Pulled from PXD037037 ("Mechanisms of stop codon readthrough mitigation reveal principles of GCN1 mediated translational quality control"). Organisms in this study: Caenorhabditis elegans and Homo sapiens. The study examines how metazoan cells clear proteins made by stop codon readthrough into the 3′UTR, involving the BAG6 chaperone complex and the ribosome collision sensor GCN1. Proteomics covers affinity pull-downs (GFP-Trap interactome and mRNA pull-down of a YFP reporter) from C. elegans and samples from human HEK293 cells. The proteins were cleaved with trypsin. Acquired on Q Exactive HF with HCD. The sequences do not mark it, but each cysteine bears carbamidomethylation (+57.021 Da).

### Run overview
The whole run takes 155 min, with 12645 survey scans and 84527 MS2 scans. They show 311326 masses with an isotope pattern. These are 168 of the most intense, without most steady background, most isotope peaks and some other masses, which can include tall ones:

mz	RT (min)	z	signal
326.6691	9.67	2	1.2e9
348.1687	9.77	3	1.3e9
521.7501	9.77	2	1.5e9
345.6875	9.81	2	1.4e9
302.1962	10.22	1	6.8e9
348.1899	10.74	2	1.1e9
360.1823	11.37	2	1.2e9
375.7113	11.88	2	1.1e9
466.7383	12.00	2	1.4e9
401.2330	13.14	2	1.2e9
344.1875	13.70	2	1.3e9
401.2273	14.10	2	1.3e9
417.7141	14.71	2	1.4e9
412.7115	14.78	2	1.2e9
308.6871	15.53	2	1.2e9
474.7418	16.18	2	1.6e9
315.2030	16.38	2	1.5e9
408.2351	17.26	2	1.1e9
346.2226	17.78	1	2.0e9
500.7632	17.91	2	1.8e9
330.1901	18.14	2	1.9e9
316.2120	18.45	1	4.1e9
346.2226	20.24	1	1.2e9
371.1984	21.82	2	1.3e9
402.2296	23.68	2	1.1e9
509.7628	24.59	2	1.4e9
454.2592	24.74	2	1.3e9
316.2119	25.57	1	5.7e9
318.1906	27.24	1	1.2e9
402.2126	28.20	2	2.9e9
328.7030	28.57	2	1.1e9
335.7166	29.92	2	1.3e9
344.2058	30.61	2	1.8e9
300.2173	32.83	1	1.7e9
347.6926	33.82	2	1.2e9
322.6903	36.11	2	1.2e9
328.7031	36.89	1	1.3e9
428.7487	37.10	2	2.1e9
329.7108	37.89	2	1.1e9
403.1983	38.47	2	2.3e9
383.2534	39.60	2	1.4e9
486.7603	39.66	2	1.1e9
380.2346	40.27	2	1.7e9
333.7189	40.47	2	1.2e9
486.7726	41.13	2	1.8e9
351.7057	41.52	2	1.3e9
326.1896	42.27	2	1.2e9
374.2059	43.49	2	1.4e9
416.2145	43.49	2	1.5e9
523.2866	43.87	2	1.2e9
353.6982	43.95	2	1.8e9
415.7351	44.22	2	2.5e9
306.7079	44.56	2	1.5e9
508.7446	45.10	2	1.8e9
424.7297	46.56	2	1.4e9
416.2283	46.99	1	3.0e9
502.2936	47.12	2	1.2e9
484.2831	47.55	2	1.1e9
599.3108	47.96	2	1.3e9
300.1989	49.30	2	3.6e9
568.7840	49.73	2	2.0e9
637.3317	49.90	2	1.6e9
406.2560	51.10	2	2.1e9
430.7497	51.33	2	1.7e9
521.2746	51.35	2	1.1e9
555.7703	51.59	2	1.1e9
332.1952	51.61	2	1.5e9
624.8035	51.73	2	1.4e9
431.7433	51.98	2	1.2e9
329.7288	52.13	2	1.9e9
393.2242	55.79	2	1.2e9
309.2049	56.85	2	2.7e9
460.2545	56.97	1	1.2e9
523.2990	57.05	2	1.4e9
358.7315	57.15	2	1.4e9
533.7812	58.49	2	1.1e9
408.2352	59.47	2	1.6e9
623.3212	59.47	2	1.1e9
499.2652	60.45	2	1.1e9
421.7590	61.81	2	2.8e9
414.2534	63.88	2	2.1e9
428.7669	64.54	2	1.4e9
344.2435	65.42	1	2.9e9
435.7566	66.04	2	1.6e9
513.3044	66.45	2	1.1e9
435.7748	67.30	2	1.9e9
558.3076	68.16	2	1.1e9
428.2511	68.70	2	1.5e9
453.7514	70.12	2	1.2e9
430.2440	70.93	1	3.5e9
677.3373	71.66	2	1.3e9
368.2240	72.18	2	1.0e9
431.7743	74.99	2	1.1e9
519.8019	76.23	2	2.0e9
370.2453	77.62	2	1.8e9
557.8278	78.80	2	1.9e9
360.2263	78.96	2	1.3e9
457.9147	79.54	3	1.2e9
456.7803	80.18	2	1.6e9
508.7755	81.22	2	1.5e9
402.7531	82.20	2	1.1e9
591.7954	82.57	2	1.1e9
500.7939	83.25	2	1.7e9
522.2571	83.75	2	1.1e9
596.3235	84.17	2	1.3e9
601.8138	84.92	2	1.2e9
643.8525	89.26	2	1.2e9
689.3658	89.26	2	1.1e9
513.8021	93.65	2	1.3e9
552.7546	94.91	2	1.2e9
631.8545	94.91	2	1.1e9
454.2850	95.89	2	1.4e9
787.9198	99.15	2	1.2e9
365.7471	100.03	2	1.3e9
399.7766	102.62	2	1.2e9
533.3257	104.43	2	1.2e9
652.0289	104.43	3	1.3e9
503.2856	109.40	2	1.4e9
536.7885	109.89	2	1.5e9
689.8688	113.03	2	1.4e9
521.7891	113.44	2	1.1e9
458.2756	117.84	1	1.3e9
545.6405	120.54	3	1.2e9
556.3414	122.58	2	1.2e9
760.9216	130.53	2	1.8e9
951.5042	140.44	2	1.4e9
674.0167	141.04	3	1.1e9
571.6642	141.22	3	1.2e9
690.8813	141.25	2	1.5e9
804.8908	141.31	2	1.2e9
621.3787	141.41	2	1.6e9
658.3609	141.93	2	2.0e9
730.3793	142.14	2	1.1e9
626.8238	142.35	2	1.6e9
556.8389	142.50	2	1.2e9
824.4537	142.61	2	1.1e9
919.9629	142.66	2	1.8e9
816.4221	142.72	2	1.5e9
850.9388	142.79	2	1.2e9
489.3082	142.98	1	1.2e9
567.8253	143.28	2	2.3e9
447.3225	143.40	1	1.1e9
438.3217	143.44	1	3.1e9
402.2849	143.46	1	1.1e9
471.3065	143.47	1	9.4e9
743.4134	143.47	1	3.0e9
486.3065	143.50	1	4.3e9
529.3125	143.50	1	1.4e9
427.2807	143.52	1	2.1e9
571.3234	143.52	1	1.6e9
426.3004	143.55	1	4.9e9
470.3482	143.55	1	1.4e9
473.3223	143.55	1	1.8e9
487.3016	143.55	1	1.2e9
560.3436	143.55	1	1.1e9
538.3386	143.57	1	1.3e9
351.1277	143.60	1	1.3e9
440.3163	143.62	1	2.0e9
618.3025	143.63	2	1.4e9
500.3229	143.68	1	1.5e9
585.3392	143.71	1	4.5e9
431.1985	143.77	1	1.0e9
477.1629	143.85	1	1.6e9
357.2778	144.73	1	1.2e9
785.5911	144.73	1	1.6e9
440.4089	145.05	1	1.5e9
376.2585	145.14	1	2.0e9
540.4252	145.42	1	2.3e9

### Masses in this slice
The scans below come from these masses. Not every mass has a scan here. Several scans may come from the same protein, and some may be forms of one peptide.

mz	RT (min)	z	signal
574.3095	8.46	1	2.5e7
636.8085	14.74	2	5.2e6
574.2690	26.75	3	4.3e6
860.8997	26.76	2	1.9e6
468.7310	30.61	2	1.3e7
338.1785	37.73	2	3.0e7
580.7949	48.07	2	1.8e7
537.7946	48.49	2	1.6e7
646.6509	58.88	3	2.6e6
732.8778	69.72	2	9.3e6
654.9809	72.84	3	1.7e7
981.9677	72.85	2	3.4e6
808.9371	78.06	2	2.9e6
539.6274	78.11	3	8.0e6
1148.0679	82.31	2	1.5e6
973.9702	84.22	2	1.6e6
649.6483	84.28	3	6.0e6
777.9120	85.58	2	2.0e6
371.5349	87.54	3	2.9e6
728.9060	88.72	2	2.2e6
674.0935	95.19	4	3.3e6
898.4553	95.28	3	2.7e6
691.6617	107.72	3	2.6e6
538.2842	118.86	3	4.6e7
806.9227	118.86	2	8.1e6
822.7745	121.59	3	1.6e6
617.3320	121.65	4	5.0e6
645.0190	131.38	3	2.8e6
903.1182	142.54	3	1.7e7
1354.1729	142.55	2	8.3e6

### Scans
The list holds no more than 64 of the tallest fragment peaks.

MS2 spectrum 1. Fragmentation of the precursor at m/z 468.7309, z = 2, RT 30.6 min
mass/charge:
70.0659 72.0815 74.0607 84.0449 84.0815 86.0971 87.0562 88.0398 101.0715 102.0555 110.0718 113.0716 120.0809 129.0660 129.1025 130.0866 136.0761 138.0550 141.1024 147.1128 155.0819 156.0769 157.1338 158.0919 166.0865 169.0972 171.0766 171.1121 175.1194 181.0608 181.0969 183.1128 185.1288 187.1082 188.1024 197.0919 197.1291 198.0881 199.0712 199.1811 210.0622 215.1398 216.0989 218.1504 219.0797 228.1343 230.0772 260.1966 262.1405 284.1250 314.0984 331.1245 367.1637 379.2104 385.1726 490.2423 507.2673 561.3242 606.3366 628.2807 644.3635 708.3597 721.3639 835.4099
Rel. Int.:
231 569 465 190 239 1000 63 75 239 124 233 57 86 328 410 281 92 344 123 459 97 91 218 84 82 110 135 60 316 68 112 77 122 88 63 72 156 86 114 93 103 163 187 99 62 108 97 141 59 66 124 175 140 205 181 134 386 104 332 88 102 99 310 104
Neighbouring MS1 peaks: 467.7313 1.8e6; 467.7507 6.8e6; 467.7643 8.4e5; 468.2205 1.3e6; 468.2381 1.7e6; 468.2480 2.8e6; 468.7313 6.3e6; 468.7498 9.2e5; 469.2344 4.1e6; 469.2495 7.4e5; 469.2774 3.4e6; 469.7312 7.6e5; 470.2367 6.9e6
Interpretation: TNDVQGFR (0.98)
From: Tafazzin family protein (acl-3, Q23598)
Matched peaks: 72.08 = Imm-V, 74.06 = a1, 84.04 = Imm-Q-NH3, 87.06 = Imm-N, 88.04 = Imm-D, 101.07 = Imm-Q, 120.08 = Imm-F, 158.09 = y1-NH3, 175.12 = y1, 188.10 = a2, 198.09 = b2-H2O, 199.07 = b2-NH3, 216.10 = b2, 314.10 = b3-NH3, 331.12 = b3, 379.21 = y3, 490.24 = y4-NH3, 507.27 = y4, 606.34 = y5, 721.36 = y6, 835.41 = y7

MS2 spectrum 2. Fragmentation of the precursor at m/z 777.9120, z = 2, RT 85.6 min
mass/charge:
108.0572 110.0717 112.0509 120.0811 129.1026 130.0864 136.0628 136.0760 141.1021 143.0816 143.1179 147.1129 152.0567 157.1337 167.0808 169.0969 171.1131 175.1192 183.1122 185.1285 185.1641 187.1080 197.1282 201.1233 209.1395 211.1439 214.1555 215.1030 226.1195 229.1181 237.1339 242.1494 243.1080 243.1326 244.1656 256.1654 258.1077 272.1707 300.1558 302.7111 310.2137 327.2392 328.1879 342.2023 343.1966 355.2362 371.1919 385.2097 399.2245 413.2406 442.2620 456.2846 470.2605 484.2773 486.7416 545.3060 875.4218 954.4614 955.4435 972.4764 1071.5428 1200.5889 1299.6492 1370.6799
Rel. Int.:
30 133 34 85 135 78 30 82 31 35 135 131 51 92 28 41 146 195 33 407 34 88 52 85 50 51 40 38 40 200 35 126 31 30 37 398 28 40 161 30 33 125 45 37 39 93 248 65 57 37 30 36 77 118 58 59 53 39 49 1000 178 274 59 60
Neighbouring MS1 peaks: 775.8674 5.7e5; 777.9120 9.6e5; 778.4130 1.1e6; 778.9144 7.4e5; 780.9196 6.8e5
Interpretation: IAAVEVPSNEQLER (0.99)
From: CaLponIn-liKe proteins (clik-3, O61848)
Matched peaks: 143.08 = int(AA), 143.12 = int(AV-CO), 157.13 = a2, 171.11 = int(AV), 175.12 = y1, 185.13 = b2, 197.13 = int(VP), 201.12 = int(VE-CO), 214.16 = int(QL-CO), 229.12 = int(VE), 242.15 = int(QL), 243.13 = int(LE), 256.17 = b3, 258.11 = int(EQ), 300.16 = int(AVE), 327.24 = a4, 328.19 = int(VEV), 355.24 = b4, 371.19 = int(EQL), 399.22 = int(AVEV), 456.28 = a5, 484.28 = b5, 486.74 = y8^2, 545.31 = y4, 875.42 = y7, 954.46 = y8-H2O, 955.44 = y8-NH3, 972.48 = y8, 1071.54 = y9, 1200.59 = y10, 1299.65 = y11, 1370.68 = y12

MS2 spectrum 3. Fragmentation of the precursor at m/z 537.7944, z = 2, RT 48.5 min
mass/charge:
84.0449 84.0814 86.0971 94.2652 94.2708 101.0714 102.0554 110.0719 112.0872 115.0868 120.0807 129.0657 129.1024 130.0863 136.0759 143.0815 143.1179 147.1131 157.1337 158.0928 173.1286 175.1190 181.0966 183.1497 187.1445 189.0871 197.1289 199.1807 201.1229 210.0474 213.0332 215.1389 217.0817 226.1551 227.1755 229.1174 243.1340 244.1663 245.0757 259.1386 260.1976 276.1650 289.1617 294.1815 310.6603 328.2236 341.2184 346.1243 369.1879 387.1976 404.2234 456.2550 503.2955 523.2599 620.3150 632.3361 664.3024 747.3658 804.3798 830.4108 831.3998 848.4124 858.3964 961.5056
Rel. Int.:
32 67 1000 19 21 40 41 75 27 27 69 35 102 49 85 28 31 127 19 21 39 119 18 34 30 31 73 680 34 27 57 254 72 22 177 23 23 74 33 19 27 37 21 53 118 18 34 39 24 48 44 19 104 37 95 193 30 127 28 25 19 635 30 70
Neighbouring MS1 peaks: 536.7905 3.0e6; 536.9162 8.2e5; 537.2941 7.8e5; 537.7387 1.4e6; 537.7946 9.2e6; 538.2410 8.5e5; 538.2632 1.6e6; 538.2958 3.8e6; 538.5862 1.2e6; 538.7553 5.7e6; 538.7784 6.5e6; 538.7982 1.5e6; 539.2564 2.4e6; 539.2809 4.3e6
Interpretation: IITDEVQTR (0.99)
From: Tafazzin family protein (acl-3, Q23598)
Matched peaks: 84.04 = Imm-E-H2O, 86.10 = Imm-L/I, 101.07 = Imm-Q, 102.06 = Imm-E, 112.09 = Imm-R-NH3, 158.09 = y1-NH3, 175.12 = y1, 187.14 = int(IT-CO), 189.09 = int(TD-CO), 197.13 = int(IT-H2O), 199.18 = a2, 201.12 = int(EV-CO), 215.14 = int(IT), 217.08 = int(TD), 227.18 = b2, 229.12 = int(EV), 245.08 = int(DE), 259.14 = y2-NH3, 276.17 = y2, 328.22 = b3, 346.12 = int(TDE), 387.20 = y3-NH3, 404.22 = y3, 503.30 = y4, 632.34 = y5, 747.37 = y6, 830.41 = y7-H2O, 848.41 = y7, 961.51 = y8

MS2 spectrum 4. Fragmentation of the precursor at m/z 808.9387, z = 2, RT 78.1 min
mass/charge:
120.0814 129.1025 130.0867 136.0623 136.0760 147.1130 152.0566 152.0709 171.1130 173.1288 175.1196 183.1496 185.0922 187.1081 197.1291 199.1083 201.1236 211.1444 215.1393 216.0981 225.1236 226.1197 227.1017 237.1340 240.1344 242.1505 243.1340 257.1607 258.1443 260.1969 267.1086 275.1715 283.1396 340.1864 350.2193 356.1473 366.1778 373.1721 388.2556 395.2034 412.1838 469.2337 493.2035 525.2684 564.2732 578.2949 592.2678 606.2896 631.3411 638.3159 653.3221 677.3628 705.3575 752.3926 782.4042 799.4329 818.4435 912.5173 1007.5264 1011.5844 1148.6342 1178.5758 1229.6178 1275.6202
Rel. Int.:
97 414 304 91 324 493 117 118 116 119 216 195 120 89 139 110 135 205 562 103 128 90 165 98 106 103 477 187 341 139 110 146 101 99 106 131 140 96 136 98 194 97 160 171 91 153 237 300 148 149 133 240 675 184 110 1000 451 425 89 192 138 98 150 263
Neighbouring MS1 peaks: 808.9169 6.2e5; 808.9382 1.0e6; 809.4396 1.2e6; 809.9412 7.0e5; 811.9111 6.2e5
Interpretation: LPEEHVIPAGGELQK (0.99)
From: SMP-LTD domain-containing protein (tex-2, H2L080)
Matched peaks: 129.10 = y1-H2O, 130.09 = y1-NH3, 147.11 = y1, 183.15 = a2, 199.11 = int(PE-CO), 211.14 = b2, 215.14 = int(EL-CO), 225.12 = int(EL-H2O), 226.12 = int(PAG), 227.10 = int(PE), 237.13 = int(HV), 242.15 = int(LQ), 243.13 = int(EL), 257.16 = y2-H2O, 258.14 = y2-NH3, 267.11 = int(EH), 275.17 = y2, 283.14 = int(PAGG), 340.19 = b3, 350.22 = int(HVI), 356.15 = int(PEE), 366.18 = int(EHV), 388.26 = y3, 412.18 = int(PAGGE), 469.23 = b4, 493.20 = int(PEEH), 525.27 = int(PAGGEL), 578.29 = a5, 606.29 = b5, 631.34 = y6, 677.36 = a6, 705.36 = b6, 752.39 = y14^2, 782.40 = y8-NH3, 799.43 = y8, 818.44 = b7, 912.52 = y9, 1011.58 = y10, 1148.63 = y11, 1229.62 = b12

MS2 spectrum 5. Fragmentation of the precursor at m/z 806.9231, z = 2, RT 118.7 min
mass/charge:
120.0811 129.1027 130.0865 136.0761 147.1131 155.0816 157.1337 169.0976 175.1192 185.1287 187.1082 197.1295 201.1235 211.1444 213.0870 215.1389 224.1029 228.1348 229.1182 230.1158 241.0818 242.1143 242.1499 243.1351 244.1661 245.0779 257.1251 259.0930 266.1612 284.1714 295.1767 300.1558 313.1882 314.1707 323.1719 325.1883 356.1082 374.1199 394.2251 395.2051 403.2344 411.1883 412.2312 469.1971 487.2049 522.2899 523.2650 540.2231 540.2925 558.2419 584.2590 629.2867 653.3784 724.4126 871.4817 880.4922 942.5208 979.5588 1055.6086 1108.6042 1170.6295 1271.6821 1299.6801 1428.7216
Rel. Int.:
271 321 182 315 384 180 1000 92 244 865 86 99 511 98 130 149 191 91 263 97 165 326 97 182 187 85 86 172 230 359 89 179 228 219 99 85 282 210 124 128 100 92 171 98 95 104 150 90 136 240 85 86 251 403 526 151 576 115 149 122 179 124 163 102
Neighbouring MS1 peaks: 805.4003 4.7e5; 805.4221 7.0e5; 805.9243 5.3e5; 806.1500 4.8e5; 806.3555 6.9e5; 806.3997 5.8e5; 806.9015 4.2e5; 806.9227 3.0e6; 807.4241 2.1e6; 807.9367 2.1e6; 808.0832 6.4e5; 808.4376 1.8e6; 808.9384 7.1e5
Interpretation: ALEEDLAFALQQHK (0.99)
From: Lamin-1 (lmn-1, Q21443)
Matched peaks: 120.08 = Imm-F, 129.10 = y1-H2O, 130.09 = y1-NH3, 147.11 = y1, 157.13 = a2, 185.13 = b2, 201.12 = int(DL-CO), 215.14 = int(LE-CO), 229.12 = int(DL), 241.08 = int(EE-H2O), 242.15 = int(LQ), 243.14 = int(LE), 245.08 = int(ED), 257.13 = int(QQ), 259.09 = int(EE), 266.16 = y2-H2O, 284.17 = y2, 300.16 = int(DLA), 313.19 = int(ALQ), 314.17 = b3, 356.11 = int(EED-H2O), 374.12 = int(EED), 395.21 = y3-NH3, 403.23 = int(LAFA), 412.23 = y3, 487.20 = int(LEED), 523.27 = y4-NH3, 540.29 = y4, 558.24 = b5, 653.38 = y5, 724.41 = y6, 871.48 = y7, 942.52 = y8, 1055.61 = y9, 1170.63 = y10, 1299.68 = y11, 1428.72 = y12

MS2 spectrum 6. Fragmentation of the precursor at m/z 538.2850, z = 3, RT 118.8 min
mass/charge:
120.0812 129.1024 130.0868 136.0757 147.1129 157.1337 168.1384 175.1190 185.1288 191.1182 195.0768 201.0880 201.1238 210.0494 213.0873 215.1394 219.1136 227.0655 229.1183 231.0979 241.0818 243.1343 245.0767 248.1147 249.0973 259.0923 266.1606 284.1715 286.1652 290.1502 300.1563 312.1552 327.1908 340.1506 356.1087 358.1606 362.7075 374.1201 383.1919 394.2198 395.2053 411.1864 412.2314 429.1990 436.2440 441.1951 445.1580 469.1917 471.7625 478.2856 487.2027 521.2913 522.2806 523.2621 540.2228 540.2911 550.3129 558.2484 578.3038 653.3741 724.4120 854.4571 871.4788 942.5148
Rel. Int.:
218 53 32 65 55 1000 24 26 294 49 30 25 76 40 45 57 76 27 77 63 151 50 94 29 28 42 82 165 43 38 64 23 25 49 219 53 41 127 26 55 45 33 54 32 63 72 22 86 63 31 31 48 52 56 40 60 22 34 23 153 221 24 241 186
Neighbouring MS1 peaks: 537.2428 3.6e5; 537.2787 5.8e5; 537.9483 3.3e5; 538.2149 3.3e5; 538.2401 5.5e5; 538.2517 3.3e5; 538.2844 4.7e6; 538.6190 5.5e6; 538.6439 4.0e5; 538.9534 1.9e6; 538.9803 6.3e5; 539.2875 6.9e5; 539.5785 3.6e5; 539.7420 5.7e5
The same neutral mass as scan 5, in a different charge state and at about the same time. Recurring here: that scan's y1, y2, y3, y4, y5, y6, y7 and y8.
Interpretation: ALEEDLAFALQQHK (0.99)
From: Lamin-1 (lmn-1, Q21443)
Matched peaks: 120.08 = Imm-F, 129.10 = y1-H2O, 130.09 = y1-NH3, 147.11 = y1, 157.13 = a2, 185.13 = b2, 191.12 = int(AF-CO), 201.12 = int(DL-CO), 215.14 = int(LE-CO), 219.11 = int(AF), 227.07 = int(ED-H2O), 229.12 = int(DL), 231.10 = int(EE-CO), 241.08 = int(EE-H2O), 243.13 = int(LE), 245.08 = int(ED), 259.09 = int(EE), 266.16 = y2-H2O, 284.17 = y2, 290.15 = int(AFA), 300.16 = int(DLA), 327.19 = y5^2, 340.15 = int(EDL-H2O), 356.11 = int(EED-H2O), 358.16 = int(EDL), 362.71 = y6^2, 374.12 = int(EED), 394.22 = y3-H2O, 395.21 = y3-NH3, 412.23 = y3, 429.20 = int(EDLA), 436.24 = y7^2, 471.76 = y8^2, 487.20 = int(LEED), 522.28 = y4-H2O, 523.26 = y4-NH3, 540.29 = y4, 653.37 = y5, 724.41 = y6, 854.46 = y7-NH3, 871.48 = y7, 942.51 = y8

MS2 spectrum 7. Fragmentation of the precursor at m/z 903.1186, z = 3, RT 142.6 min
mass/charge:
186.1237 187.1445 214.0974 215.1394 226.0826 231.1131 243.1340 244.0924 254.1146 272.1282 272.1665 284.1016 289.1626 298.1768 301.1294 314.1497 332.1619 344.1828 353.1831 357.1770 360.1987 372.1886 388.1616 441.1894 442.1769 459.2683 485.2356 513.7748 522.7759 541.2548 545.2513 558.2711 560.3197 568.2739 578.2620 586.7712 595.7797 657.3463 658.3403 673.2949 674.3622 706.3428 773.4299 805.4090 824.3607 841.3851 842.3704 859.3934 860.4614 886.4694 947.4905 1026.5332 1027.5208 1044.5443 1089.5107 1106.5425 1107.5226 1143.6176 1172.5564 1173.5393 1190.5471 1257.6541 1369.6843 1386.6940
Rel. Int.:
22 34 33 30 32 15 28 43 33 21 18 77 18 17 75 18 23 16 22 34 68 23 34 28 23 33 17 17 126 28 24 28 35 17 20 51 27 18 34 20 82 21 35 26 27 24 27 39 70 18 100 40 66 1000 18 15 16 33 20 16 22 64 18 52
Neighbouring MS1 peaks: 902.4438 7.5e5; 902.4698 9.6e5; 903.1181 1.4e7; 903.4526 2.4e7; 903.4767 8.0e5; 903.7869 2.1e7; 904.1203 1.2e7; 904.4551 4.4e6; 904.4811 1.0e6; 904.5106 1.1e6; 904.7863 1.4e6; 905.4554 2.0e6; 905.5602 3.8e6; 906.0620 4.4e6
Interpretation: WNSAVDSVFTTIENVPSSVNTVANR (0.99)
From: MICOS complex subunit MIC13 (CELE_W04C9.2, Q9TZE0)
Matched peaks: 187.14 = int(TI-CO), 215.14 = int(TI), 226.08 = int(EN-H2O), 243.13 = int(IE), 244.09 = int(EN), 284.10 = b2-NH3, 289.16 = y2, 301.13 = b2, 344.18 = int(TIE), 357.18 = int(IEN), 360.20 = y3, 372.19 = int(NSAV), 388.16 = b3, 441.19 = b4-H2O, 442.18 = b4-NH3, 459.27 = y4, 485.24 = int(PSSVN), 513.77 = y10-H2O^2, 522.78 = y10^2, 558.27 = b5, 560.32 = y5, 673.29 = b6, 674.36 = y6, 773.43 = y7, 841.39 = b8-H2O, 842.37 = b8-NH3, 859.39 = b8, 860.46 = y8, 947.49 = y9, 1026.53 = y10-H2O, 1027.52 = y10-NH3, 1044.54 = y10, 1089.51 = b10-H2O, 1107.52 = b10, 1143.62 = y11, 1190.55 = b11-H2O, 1257.65 = y12, 1369.68 = y13-NH3, 1386.69 = y13

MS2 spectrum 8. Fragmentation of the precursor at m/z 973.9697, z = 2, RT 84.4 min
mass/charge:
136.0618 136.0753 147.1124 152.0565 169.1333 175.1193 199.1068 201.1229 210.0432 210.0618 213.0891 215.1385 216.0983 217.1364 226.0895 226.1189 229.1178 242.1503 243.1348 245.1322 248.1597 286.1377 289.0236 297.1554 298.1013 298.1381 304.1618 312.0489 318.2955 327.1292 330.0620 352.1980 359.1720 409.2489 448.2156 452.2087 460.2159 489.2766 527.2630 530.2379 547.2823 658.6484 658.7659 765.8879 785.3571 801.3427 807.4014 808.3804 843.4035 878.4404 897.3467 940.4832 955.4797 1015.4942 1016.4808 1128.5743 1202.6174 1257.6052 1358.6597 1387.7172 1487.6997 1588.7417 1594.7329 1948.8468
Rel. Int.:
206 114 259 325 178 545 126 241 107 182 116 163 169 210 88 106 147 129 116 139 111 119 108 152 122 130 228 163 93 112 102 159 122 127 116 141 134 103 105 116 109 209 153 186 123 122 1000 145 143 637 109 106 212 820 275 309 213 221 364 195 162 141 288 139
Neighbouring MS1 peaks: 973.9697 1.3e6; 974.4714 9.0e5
Interpretation: IMNTETEIHAPYVSGER (0.99)
From: Phosphatidylserine decarboxylase proenzyme, mitochondrial (psd-1, Q10949)
Matched peaks: 136.08 = Imm-Y, 175.12 = y1, 215.14 = int(EI-CO), 216.10 = int(NT), 217.14 = a2, 243.13 = int(EI), 245.13 = b2, 304.16 = y2, 359.17 = b3, 448.22 = y4, 460.22 = b4, 547.28 = y5, 785.36 = b14-NH3^2, 801.34 = b7-H2O, 807.40 = y7, 843.40 = y15-NH3^2, 878.44 = y8, 1015.49 = y9, 1128.57 = y10, 1257.61 = y11, 1358.66 = y12, 1487.70 = y13, 1588.74 = y14

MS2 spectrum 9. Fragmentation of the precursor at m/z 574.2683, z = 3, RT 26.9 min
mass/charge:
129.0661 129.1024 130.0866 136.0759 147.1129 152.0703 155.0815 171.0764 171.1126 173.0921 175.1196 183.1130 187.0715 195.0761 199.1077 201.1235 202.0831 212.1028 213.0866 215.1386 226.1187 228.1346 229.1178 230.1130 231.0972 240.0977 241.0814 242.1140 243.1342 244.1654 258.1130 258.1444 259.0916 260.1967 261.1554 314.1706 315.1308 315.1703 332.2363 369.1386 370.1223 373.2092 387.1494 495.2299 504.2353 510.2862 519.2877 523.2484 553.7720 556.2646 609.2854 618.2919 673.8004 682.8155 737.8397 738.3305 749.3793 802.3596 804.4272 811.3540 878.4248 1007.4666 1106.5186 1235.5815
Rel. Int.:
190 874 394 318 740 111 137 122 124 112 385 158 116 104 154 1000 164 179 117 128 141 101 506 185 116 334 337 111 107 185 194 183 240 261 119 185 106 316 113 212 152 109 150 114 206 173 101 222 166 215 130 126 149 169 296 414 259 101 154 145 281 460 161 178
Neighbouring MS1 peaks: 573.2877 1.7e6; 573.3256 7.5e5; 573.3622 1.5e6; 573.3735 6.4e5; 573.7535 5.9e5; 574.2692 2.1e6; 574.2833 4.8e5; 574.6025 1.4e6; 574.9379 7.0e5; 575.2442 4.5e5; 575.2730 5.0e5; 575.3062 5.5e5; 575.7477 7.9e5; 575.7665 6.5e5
Interpretation: VEQEEVEETERSEK (0.99)
From: Small ribosomal subunit protein mS31 (mrps-31, Q09261)
Matched peaks: 129.10 = y1-H2O, 130.09 = y1-NH3, 147.11 = y1, 173.09 = y3-H2O^2, 201.12 = a2, 213.09 = int(ET-H2O), 229.12 = b2, 231.10 = int(ET), 241.08 = int(EE-H2O), 258.14 = y2-H2O, 259.09 = int(EE), 369.14 = int(EQE-H2O), 387.15 = int(EQE), 495.23 = y8-H2O^2, 504.24 = y8^2, 519.29 = y4, 553.77 = y9^2, 609.29 = y10-H2O^2, 618.29 = y10^2, 673.80 = y11-H2O^2, 682.82 = y11^2, 737.84 = y12-H2O^2, 738.33 = y12-NH3^2, 749.38 = y6, 802.36 = y13-H2O^2, 811.35 = y13^2, 878.42 = y7, 1007.47 = y8, 1106.52 = y9, 1235.58 = y10

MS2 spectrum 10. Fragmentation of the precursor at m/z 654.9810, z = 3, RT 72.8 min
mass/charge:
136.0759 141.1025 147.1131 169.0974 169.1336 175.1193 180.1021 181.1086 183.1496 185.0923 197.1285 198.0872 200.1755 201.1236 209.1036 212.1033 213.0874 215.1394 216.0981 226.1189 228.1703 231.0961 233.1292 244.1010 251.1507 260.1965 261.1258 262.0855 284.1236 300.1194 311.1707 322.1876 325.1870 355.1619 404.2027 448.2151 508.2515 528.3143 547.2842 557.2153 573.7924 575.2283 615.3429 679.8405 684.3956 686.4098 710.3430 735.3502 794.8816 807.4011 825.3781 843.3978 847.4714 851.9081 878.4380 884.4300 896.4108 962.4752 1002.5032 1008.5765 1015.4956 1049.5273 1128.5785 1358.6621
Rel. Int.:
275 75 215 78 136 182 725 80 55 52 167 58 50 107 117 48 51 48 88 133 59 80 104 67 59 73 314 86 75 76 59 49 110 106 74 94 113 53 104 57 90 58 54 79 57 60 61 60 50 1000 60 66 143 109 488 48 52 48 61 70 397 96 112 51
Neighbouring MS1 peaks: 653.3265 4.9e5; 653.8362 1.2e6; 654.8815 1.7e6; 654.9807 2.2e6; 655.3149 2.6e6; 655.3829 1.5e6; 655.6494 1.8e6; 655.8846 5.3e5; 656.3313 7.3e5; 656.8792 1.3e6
Against scan 8, this peptide measures about 16.00 Da heavier. The peaks in common include scan 8's y1, y4, y5, y7, y8, y9, y10 and y12. Moved by the same mass: that scan's b2 to 261.13.
Interpretation: IM[Oxidation]NTETEIHAPYVSGER (0.99)
From: Phosphatidylserine decarboxylase proenzyme, mitochondrial (psd-1, Q10949)
Matched peaks: 136.08 = Imm-Y, 141.10 = int(AP-CO), 169.10 = int(AP), 175.12 = y1, 181.11 = int(HA-CO), 197.13 = b2-CH4SO, 209.10 = int(HA), 213.09 = int(TE-H2O), 216.10 = y4-NH3^2, 231.10 = int(TE), 233.13 = a2, 251.15 = int(IH), 261.13 = b2, 262.09 = int(M[Oxidation]N), 311.17 = b3-CH4SO, 322.19 = int(IHA), 404.20 = y7^2, 448.22 = y4, 508.25 = y9^2, 547.28 = y5, 679.84 = y12^2, 710.34 = y6, 735.35 = y13-H2O^2, 794.88 = y14^2, 807.40 = y7, 843.40 = y15-NH3^2, 851.91 = y15^2, 878.44 = y8, 884.43 = b8-CH4SO, 1015.50 = y9, 1128.58 = y10, 1358.66 = y12

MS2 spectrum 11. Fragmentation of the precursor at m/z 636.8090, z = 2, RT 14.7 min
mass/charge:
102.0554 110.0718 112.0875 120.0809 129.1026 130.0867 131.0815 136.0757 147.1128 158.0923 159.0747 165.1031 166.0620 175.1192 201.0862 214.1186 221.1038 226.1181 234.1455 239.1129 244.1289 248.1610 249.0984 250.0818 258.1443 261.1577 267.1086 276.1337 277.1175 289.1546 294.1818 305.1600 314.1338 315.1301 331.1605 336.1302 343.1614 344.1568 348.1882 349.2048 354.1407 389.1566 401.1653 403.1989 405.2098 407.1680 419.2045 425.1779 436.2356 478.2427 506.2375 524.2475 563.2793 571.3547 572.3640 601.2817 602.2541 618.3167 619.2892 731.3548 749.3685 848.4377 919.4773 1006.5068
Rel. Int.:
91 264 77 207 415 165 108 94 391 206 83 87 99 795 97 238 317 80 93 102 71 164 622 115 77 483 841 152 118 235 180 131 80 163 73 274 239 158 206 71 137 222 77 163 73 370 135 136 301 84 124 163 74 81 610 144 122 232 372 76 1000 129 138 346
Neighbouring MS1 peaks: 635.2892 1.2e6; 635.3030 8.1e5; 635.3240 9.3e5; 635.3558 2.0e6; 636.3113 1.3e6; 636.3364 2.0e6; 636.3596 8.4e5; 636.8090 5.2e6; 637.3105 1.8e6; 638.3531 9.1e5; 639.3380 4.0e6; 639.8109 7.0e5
Interpretation: EHSAVPSESTTK (0.99)
From: Translation initiation factor eIF2B subunit delta (eif-2bdelta, G5EFF9)
Matched peaks: 102.06 = a1, 110.07 = Imm-H, 129.10 = y1-H2O, 130.09 = y1-NH3, 131.08 = int(SA-CO), 147.11 = y1, 159.07 = int(SA), 239.11 = a2, 248.16 = y2, 249.10 = b2-H2O, 258.14 = int(SAV), 267.11 = b2, 314.13 = int(PSE), 336.13 = b3-H2O, 349.20 = y3, 354.14 = b3, 401.17 = int(PSES), 407.17 = b4-H2O, 425.18 = b4, 436.24 = y4, 506.24 = b5-H2O, 524.25 = b5, 563.28 = y11-H2O^2, 731.35 = y7-H2O, 749.37 = y7, 848.44 = y8, 919.48 = y9, 1006.51 = y10

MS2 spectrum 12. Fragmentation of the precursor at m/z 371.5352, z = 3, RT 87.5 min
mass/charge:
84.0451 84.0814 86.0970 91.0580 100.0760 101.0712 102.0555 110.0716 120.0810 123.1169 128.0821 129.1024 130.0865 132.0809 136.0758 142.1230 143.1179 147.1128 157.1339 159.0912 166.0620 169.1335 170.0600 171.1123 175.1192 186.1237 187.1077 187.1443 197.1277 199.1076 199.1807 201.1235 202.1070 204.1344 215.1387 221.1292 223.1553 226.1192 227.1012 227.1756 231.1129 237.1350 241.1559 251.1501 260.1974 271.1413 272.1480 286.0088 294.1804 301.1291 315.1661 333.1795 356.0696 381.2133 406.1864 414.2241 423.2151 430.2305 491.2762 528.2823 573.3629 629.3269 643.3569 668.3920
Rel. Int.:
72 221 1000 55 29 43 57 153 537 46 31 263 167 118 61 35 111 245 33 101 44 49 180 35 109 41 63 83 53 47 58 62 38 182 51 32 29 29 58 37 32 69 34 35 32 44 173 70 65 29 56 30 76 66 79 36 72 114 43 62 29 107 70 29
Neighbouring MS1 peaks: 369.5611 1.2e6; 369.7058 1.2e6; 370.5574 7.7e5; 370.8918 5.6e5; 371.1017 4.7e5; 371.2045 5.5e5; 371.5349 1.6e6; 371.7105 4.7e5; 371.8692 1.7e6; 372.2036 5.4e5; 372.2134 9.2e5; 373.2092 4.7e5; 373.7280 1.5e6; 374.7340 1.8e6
Interpretation: WVHIFPEGK (0.99)
From: Tafazzin family protein (acl-3, Q23598)
Matched peaks: 84.05 = Imm-E-H2O, 84.08 = Imm-K-NH3, 86.10 = Imm-L/I, 102.06 = Imm-E, 110.07 = Imm-H, 120.08 = Imm-F, 129.10 = y1-H2O, 130.09 = y1-NH3, 147.11 = y1, 159.09 = Imm-W, 186.12 = y2-H2O, 187.11 = y2-NH3, 199.11 = int(PE-CO), 204.13 = y2, 223.16 = int(HI-CO), 227.10 = int(PE), 237.14 = int(VH), 251.15 = int(HI), 315.17 = y3-H2O, 333.18 = y3, 414.22 = y7^2, 423.22 = b3, 430.23 = y4

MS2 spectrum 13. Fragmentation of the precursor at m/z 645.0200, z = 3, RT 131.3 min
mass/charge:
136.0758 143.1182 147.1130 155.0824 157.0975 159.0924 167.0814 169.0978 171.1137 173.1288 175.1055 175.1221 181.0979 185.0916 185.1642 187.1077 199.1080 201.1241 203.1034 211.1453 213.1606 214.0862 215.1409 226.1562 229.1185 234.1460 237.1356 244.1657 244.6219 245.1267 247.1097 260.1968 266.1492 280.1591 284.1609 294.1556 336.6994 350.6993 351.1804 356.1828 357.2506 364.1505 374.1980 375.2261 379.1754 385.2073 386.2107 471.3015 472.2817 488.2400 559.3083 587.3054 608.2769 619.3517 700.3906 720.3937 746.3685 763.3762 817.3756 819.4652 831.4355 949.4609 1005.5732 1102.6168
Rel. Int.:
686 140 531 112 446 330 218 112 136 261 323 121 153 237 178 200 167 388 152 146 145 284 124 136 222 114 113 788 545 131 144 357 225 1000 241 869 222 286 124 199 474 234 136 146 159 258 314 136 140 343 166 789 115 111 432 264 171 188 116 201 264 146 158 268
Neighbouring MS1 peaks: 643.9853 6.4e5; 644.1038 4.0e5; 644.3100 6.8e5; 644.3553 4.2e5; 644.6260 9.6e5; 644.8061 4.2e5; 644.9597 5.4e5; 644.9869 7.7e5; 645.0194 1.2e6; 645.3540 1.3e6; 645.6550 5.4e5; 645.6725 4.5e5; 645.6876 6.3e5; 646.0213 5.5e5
Interpretation: HVHNVIMPSVVTFDLPK (0.99)
From: Translation initiation factor eIF2B subunit delta (eif-2bdelta, G5EFF9)
Matched peaks: 147.11 = y1, 157.10 = int(PS-CO), 167.08 = int(PS-H2O), 169.10 = int(SV-H2O), 173.13 = int(VT-CO), 185.09 = int(PS), 185.16 = int(VI-CO), 187.11 = int(SV), 201.12 = int(VT), 211.15 = int(LP), 213.16 = int(VI), 226.16 = y2-H2O, 229.12 = int(DL), 237.14 = b2, 244.17 = y2, 244.62 = b4^2, 266.15 = int(PSV-H2O), 284.16 = int(PSV), 294.16 = b5^2, 350.70 = b6^2, 351.18 = int(VHN), 356.18 = b3-H2O, 357.25 = y3, 364.15 = int(TFD), 374.20 = b3, 472.28 = y4, 488.24 = b4, 559.31 = a5, 587.31 = b5, 619.35 = y5, 700.39 = b6, 720.39 = y6, 819.47 = y7, 831.44 = b7, 1005.57 = y9, 1102.62 = y10

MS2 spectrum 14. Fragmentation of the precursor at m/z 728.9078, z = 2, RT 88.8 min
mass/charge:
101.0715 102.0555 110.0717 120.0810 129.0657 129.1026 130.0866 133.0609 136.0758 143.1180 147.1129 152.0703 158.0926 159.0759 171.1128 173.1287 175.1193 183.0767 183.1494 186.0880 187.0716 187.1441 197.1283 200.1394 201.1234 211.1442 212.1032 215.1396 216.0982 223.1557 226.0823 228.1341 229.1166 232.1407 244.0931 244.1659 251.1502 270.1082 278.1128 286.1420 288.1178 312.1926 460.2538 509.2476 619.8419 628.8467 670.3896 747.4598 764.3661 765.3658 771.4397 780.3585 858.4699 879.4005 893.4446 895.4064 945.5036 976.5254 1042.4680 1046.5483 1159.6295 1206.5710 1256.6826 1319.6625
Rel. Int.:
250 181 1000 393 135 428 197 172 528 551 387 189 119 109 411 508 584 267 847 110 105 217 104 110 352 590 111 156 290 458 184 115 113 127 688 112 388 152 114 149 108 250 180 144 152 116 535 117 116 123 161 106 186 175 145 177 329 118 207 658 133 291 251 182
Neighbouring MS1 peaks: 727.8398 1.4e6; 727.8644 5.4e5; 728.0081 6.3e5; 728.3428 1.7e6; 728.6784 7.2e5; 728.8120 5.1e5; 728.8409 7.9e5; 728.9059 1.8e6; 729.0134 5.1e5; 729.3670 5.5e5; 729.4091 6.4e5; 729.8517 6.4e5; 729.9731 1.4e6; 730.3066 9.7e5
Interpretation: TVPLTSSTPLPTSR (0.99)
From: Zinc finger protein mex-6 (mex-6, Q09436)
Matched peaks: 158.09 = y1-NH3, 173.13 = a2, 175.12 = y1, 201.12 = b2, 286.14 = int(STP), 312.19 = int(PLT), 460.25 = y4, 619.84 = y12-H2O^2, 628.85 = y12^2, 670.39 = y6, 771.44 = y7, 858.47 = y8, 945.50 = y9, 1046.55 = y10, 1159.63 = y11, 1256.68 = y12

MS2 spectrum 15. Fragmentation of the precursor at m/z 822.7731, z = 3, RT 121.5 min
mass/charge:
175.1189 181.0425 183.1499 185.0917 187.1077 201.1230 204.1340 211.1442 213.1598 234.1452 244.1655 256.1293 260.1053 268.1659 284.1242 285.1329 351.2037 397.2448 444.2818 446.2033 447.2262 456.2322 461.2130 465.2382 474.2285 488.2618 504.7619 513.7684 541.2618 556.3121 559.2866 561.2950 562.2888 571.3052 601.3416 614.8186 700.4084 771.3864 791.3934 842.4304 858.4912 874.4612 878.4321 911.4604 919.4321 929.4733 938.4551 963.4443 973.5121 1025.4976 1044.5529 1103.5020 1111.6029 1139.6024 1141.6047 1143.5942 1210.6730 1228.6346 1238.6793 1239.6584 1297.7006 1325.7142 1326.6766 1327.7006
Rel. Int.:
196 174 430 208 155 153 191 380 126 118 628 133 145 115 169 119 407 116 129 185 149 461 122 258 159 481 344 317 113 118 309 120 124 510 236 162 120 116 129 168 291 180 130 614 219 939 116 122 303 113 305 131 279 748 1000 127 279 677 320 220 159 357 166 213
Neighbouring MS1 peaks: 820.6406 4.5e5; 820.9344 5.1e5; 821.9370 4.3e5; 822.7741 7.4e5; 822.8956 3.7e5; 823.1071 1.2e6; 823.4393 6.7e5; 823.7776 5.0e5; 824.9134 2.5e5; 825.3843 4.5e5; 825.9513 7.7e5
Interpretation: ESTRPISASPLVSPADGTVLHFGK (0.99)
From: Phosphatidylserine decarboxylase proenzyme, mitochondrial (psd-1, Q10949)
Matched peaks: 183.15 = int(PI-CO), 185.09 = int(SP), 187.11 = y2-NH3, 201.12 = int(IS), 204.13 = y2, 211.14 = int(PI), 213.16 = int(LV), 256.13 = int(ASP), 284.12 = int(PAD), 285.13 = int(HF), 351.20 = y3, 397.24 = int(SPLV), 456.23 = b9-H2O^2, 465.24 = b9^2, 474.23 = b4, 488.26 = y4, 504.76 = b10-H2O^2, 513.77 = b10^2, 541.26 = int(PADGTV), 561.30 = b11-H2O^2, 562.29 = y11-H2O^2, 571.31 = y11^2, 601.34 = y5, 614.82 = y12^2, 700.41 = y6, 771.39 = b7, 842.43 = b8, 858.49 = y8, 911.46 = b9-H2O, 929.47 = b9, 973.51 = y9, 1044.55 = y10, 1139.60 = b11, 1141.60 = y11, 1210.67 = a12, 1228.63 = y12, 1238.68 = b12, 1325.71 = b13, 1327.70 = y13

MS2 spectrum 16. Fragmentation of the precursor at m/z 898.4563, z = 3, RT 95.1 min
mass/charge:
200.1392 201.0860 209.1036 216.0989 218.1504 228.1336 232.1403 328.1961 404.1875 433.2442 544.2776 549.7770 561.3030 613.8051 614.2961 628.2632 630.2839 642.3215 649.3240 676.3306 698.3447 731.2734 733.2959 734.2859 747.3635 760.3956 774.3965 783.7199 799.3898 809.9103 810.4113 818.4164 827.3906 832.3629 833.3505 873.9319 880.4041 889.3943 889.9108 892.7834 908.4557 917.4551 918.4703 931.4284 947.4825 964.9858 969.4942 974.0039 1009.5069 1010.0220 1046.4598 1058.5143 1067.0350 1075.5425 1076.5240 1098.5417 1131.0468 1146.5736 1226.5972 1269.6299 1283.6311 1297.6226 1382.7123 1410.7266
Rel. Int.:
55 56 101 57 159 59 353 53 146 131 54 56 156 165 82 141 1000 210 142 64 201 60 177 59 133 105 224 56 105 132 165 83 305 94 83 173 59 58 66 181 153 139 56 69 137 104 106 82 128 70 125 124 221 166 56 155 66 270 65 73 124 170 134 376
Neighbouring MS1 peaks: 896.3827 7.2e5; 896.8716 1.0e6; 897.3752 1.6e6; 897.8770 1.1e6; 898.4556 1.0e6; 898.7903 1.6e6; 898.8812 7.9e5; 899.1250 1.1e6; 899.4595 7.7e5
Interpretation: LERELAGAEEQALHAQSIADQSQAK (0.99)
From: Lamin-1 (lmn-1, Q21443)
Matched peaks: 200.14 = y2-H2O, 201.09 = int(AE), 209.10 = int(HA), 216.10 = int(QS), 218.15 = y2, 328.20 = y3-H2O, 433.24 = y4, 544.28 = y5-NH3, 549.78 = b10^2, 561.30 = y5, 613.81 = b11^2, 642.32 = y12^2, 649.32 = b12^2, 676.33 = y6, 747.36 = y7, 774.40 = b14^2, 809.91 = b15^2, 810.41 = b15^2 iso1, 873.93 = b16^2, 892.78 = precursor-NH3^3, 908.46 = b17-H2O^2, 917.46 = b17^2, 947.48 = y9, 964.99 = b18-H2O^2, 969.49 = b9, 974.00 = b18^2, 1009.51 = b19^2, 1058.51 = y10-NH3, 1067.04 = b20^2, 1075.54 = y10, 1098.54 = b10, 1131.05 = b21^2, 1146.57 = y11, 1226.60 = b11, 1283.63 = y12, 1297.62 = b12, 1410.73 = b13

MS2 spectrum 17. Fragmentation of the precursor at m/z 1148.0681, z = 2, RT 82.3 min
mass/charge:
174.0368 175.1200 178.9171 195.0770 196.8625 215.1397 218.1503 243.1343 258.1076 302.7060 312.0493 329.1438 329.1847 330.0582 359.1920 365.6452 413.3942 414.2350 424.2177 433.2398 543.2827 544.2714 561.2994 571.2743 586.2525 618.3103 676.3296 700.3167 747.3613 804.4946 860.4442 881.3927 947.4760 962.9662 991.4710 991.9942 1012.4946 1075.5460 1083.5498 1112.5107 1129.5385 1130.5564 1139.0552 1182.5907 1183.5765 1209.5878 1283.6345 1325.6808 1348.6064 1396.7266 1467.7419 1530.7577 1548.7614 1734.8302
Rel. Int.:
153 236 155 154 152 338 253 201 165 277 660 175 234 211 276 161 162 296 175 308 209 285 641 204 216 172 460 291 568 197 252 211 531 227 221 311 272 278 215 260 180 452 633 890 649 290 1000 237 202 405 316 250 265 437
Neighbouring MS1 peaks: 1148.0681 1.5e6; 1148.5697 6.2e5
Against scan 16, this peptide measures about 398.23 Da lighter. The peaks in common include that scan's y2, y4, y5, y6, y7, y9, y10 and y12. Shifted by that mass: that scan's b9 to 571.27 (b6 here), b10 to 700.32 (b7 here), b13 to 1012.49 (b10 here).
Interpretation: ELAGAEEQALHAQSIADQSQAK (0.99)
From: Lamin-1 (lmn-1, Q21443)
Matched peaks: 215.14 = a2, 218.15 = y2, 243.13 = b2, 258.11 = int(EQ), 329.14 = int(EQA), 329.18 = y3-NH3, 424.22 = b5-H2O, 433.24 = y4, 543.28 = y5-H2O, 544.27 = y5-NH3, 561.30 = y5, 571.27 = b6, 676.33 = y6, 700.32 = b7, 747.36 = y7, 860.44 = y8, 881.39 = b9-H2O, 947.48 = y9, 962.97 = y18^2, 991.47 = y19^2, 1012.49 = b10, 1075.55 = y10, 1083.55 = y21^2, 1129.54 = y11-NH3, 1139.06 = precursor-H2O^2, 1283.63 = y12, 1396.73 = y13, 1467.74 = y14, 1530.76 = b15-H2O, 1548.76 = b15, 1734.83 = b17

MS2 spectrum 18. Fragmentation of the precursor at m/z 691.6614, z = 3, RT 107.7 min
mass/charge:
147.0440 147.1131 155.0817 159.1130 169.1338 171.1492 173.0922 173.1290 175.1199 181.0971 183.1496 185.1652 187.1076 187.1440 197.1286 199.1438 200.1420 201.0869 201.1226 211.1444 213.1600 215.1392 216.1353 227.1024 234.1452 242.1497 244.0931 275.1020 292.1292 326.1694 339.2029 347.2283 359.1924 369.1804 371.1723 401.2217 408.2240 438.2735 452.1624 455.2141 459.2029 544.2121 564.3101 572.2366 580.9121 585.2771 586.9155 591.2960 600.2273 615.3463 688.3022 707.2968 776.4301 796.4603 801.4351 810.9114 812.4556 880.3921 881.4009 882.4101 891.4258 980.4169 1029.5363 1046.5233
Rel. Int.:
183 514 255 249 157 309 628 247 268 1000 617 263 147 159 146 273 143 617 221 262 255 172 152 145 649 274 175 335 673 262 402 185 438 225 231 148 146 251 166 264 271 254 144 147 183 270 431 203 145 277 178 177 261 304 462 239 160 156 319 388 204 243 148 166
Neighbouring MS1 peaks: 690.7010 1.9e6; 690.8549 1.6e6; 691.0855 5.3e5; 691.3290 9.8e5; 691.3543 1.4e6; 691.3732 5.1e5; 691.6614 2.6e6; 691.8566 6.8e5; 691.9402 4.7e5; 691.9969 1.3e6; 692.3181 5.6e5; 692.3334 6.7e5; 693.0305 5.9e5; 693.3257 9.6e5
Interpretation: YQCPIEHDDLPIDEISK isolated at M+1 (0.99)
From: Zinc finger protein mex-6 (mex-6, Q09436)
Matched peaks: 147.11 = y1, 216.14 = y2-H2O, 234.15 = y2, 275.10 = b2-NH3, 292.13 = b2, 326.17 = int(DLP), 347.23 = y3, 371.17 = int(CPI), 401.22 = y7^2, 452.16 = b3, 455.21 = int(PIDE), 591.30 = y5, 707.30 = int(PIEHDD), 801.44 = y7, 810.91 = y14^2, 882.41 = y15-NH3^2, 1029.54 = y9

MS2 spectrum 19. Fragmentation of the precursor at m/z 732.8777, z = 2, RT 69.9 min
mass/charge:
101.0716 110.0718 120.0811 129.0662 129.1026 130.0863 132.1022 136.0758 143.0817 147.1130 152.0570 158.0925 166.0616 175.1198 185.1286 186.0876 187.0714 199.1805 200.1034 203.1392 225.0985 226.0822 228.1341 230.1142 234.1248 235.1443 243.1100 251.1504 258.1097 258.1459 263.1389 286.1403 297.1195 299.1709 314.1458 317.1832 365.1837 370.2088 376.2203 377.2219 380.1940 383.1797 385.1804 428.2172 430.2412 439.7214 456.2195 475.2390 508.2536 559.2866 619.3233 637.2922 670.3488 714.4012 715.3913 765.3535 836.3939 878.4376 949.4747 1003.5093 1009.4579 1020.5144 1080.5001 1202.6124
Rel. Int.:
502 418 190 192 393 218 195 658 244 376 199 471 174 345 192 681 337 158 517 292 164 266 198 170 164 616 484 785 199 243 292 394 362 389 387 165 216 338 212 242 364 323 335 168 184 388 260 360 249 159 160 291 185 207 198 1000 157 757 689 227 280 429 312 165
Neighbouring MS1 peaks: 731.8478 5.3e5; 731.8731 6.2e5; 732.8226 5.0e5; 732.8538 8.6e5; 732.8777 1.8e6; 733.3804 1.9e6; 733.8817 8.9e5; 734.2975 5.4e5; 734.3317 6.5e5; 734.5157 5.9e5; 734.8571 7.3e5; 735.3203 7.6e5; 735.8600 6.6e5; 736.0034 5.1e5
Interpretation: LHEQEQIAAQNAL (0.99)
From: Small ribosomal subunit protein mS31 (mrps-31, Q09261)
Matched peaks: 101.07 = Imm-Q, 110.07 = Imm-H, 132.10 = y1, 185.13 = y2-H2O, 203.14 = y2, 251.15 = b2, 299.17 = y3-H2O, 314.15 = int(AQN), 317.18 = y3, 380.19 = b3, 383.18 = b6^2, 385.18 = int(AAQN), 428.22 = y4-NH3, 439.72 = b7^2, 475.24 = b8^2, 508.25 = b4, 637.29 = b5, 765.35 = b6, 878.44 = b7, 949.47 = b8, 1020.51 = b9

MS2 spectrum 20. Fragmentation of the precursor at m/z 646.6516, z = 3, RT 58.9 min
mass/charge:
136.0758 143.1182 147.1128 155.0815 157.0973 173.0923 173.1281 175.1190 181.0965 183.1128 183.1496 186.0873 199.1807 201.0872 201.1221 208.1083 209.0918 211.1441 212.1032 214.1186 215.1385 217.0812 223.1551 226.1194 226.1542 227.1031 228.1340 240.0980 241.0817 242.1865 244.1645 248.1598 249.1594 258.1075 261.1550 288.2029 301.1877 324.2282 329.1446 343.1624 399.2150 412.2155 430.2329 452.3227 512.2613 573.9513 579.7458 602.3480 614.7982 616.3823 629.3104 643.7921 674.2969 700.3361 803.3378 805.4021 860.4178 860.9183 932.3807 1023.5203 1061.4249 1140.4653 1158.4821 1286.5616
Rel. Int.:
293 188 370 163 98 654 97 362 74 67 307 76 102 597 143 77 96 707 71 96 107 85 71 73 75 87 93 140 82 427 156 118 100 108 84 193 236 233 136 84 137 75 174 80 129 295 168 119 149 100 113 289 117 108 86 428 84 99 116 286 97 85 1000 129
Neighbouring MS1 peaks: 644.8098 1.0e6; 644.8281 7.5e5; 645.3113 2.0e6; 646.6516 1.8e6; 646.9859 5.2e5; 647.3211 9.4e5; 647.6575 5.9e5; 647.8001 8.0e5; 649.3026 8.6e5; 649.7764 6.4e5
Interpretation: AEQPLIKPEEEEDEGPK (0.99)
From: 5'-3' exoribonuclease 2 homolog (xrn-2, Q9U299)
Matched peaks: 147.11 = y1, 155.08 = int(GP), 173.09 = a2, 183.15 = int(PL-CO), 201.09 = b2, 209.09 = int(PE-H2O), 211.14 = int(PL), 226.12 = int(QP), 226.15 = y2-H2O, 227.10 = int(PE), 240.10 = int(EQ-H2O), 242.19 = int(IK), 244.16 = y2, 258.11 = int(EQ), 301.19 = y3, 324.23 = int(PLI), 329.14 = b3, 412.22 = y4-H2O, 430.23 = y4, 452.32 = int(PLIK), 579.75 = y10^2, 643.79 = y11^2, 674.30 = y6, 700.34 = y12^2, 803.34 = y7, 805.40 = y14^2, 860.42 = y15-H2O^2, 860.92 = y15-NH3^2, 932.38 = y8, 1061.42 = y9, 1140.47 = y10-H2O, 1158.48 = y10, 1286.56 = y11

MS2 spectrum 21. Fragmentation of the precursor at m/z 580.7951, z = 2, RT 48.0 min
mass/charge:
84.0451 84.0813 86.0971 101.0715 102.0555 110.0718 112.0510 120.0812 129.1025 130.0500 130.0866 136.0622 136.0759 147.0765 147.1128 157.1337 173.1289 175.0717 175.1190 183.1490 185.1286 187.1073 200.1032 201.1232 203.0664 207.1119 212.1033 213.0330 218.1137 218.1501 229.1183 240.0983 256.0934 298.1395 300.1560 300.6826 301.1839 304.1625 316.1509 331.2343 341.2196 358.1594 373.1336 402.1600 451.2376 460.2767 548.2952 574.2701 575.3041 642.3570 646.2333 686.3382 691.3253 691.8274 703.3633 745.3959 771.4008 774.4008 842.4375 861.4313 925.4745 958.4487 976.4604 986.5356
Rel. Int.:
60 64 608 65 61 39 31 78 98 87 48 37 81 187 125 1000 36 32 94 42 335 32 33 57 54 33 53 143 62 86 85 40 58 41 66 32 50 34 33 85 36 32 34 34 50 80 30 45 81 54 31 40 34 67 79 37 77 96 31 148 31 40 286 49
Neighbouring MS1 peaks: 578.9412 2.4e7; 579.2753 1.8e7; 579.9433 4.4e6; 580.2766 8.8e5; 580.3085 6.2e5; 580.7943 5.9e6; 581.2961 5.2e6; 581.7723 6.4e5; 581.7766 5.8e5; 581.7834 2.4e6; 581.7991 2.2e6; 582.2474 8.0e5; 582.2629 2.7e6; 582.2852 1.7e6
Interpretation: ALDSAQDELAK (0.99)
From: Lamin-1 (lmn-1, Q21443)
Matched peaks: 84.05 = Imm-E-H2O, 84.08 = Imm-K-NH3, 86.10 = Imm-L/I, 101.07 = Imm-Q, 102.06 = Imm-E, 129.10 = y1-H2O, 130.09 = y1-NH3, 147.11 = y1, 157.13 = a2, 175.07 = int(DS-CO), 185.13 = b2, 200.10 = int(AQ), 201.12 = y2-NH3, 203.07 = int(DS), 218.15 = y2, 229.12 = int(LD), 298.14 = int(LDS-H2O), 300.16 = b3, 316.15 = int(LDS), 331.23 = y3, 358.16 = int(DEL), 373.13 = int(QDE), 402.16 = int(DSAQ), 460.28 = y4, 575.30 = y5, 686.34 = y6-NH3, 703.36 = y6, 774.40 = y7, 861.43 = y8, 958.45 = y9-H2O, 976.46 = y9

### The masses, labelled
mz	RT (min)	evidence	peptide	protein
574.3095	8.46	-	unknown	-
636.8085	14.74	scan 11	EHSAVPSESTTK	eif-2bdelta
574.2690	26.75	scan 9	VEQEEVEETERSEK	mrps-31
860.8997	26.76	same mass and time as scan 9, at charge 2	VEQEEVEETERSEK	mrps-31
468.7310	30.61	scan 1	TNDVQGFR	acl-3
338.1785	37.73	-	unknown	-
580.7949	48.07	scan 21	ALDSAQDELAK	lmn-1
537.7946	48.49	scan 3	IITDEVQTR	acl-3
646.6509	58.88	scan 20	AEQPLIKPEEEEDEGPK	xrn-2
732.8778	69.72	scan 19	LHEQEQIAAQNAL	mrps-31
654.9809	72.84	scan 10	IM[Oxidation]NTETEIHAPYVSGER	psd-1
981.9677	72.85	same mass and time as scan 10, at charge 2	IM[Oxidation]NTETEIHAPYVSGER	psd-1
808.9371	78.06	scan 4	LPEEHVIPAGGELQK	tex-2
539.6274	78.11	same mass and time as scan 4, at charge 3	LPEEHVIPAGGELQK	tex-2
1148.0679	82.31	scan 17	ELAGAEEQALHAQSIADQSQAK	lmn-1
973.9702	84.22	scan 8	IMNTETEIHAPYVSGER	psd-1
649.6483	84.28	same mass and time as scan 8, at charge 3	IMNTETEIHAPYVSGER	psd-1
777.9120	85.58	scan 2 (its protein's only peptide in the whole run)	IAAVEVPSNEQLER	clik-3 (rests on one peptide)
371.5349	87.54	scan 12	WVHIFPEGK	acl-3
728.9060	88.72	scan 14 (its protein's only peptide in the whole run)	TVPLTSSTPLPTSR	mex-6 (rests on one peptide)
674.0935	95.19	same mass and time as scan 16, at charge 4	LERELAGAEEQALHAQSIADQSQAK	lmn-1
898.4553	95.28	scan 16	LERELAGAEEQALHAQSIADQSQAK	lmn-1
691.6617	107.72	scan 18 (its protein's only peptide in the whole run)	YQCPIEHDDLPIDEISK isolated at M+1	mex-6 (rests on one peptide)
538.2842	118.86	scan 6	ALEEDLAFALQQHK	lmn-1
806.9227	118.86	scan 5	ALEEDLAFALQQHK	lmn-1
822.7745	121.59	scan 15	ESTRPISASPLVSPADGTVLHFGK	psd-1
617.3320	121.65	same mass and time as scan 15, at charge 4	ESTRPISASPLVSPADGTVLHFGK	psd-1
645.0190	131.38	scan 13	HVHNVIMPSVVTFDLPK	eif-2bdelta
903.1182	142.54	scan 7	WNSAVDSVFTTIENVPSSVNTVANR	MICOS complex subunit MIC13 (Q9TZE0)
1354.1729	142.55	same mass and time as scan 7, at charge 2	WNSAVDSVFTTIENVPSSVNTVANR	MICOS complex subunit MIC13 (Q9TZE0)

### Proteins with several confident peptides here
- Scans 1, 3 and 12: 3 peptides of Tafazzin family protein (acl-3, Q23598). These scans cover residues 9-16, 156-164 and 248-256 of its 284 residues.
- Scans 5, 6, 16, 17 and 21: 4 peptides of Lamin-1 (lmn-1, Q21443). These scans cover residues 105-115, 137-161 and 213-226 of its 566 residues.
- Scans 8, 10 and 15: 2 peptides of Phosphatidylserine decarboxylase proenzyme, mitochondrial (psd-1, Q10949). These scans cover residues 166-189 and 320-336 of its 377 residues.
- Scans 9 and 19: 2 peptides of Small ribosomal subunit protein mS31 (mrps-31, Q09261). These scans cover residues 180-193 and 371-383 of its 383 residues.
- Scans 11 and 13: 2 peptides of Translation initiation factor eIF2B subunit delta (eif-2bdelta, G5EFF9). These scans cover residues 115-126 and 175-191 of its 529 residues.
- Scans 14 and 18: 2 peptides of Zinc finger protein mex-6 (mex-6, Q09436). These scans cover residues 183-196 and 213-229 of its 467 residues.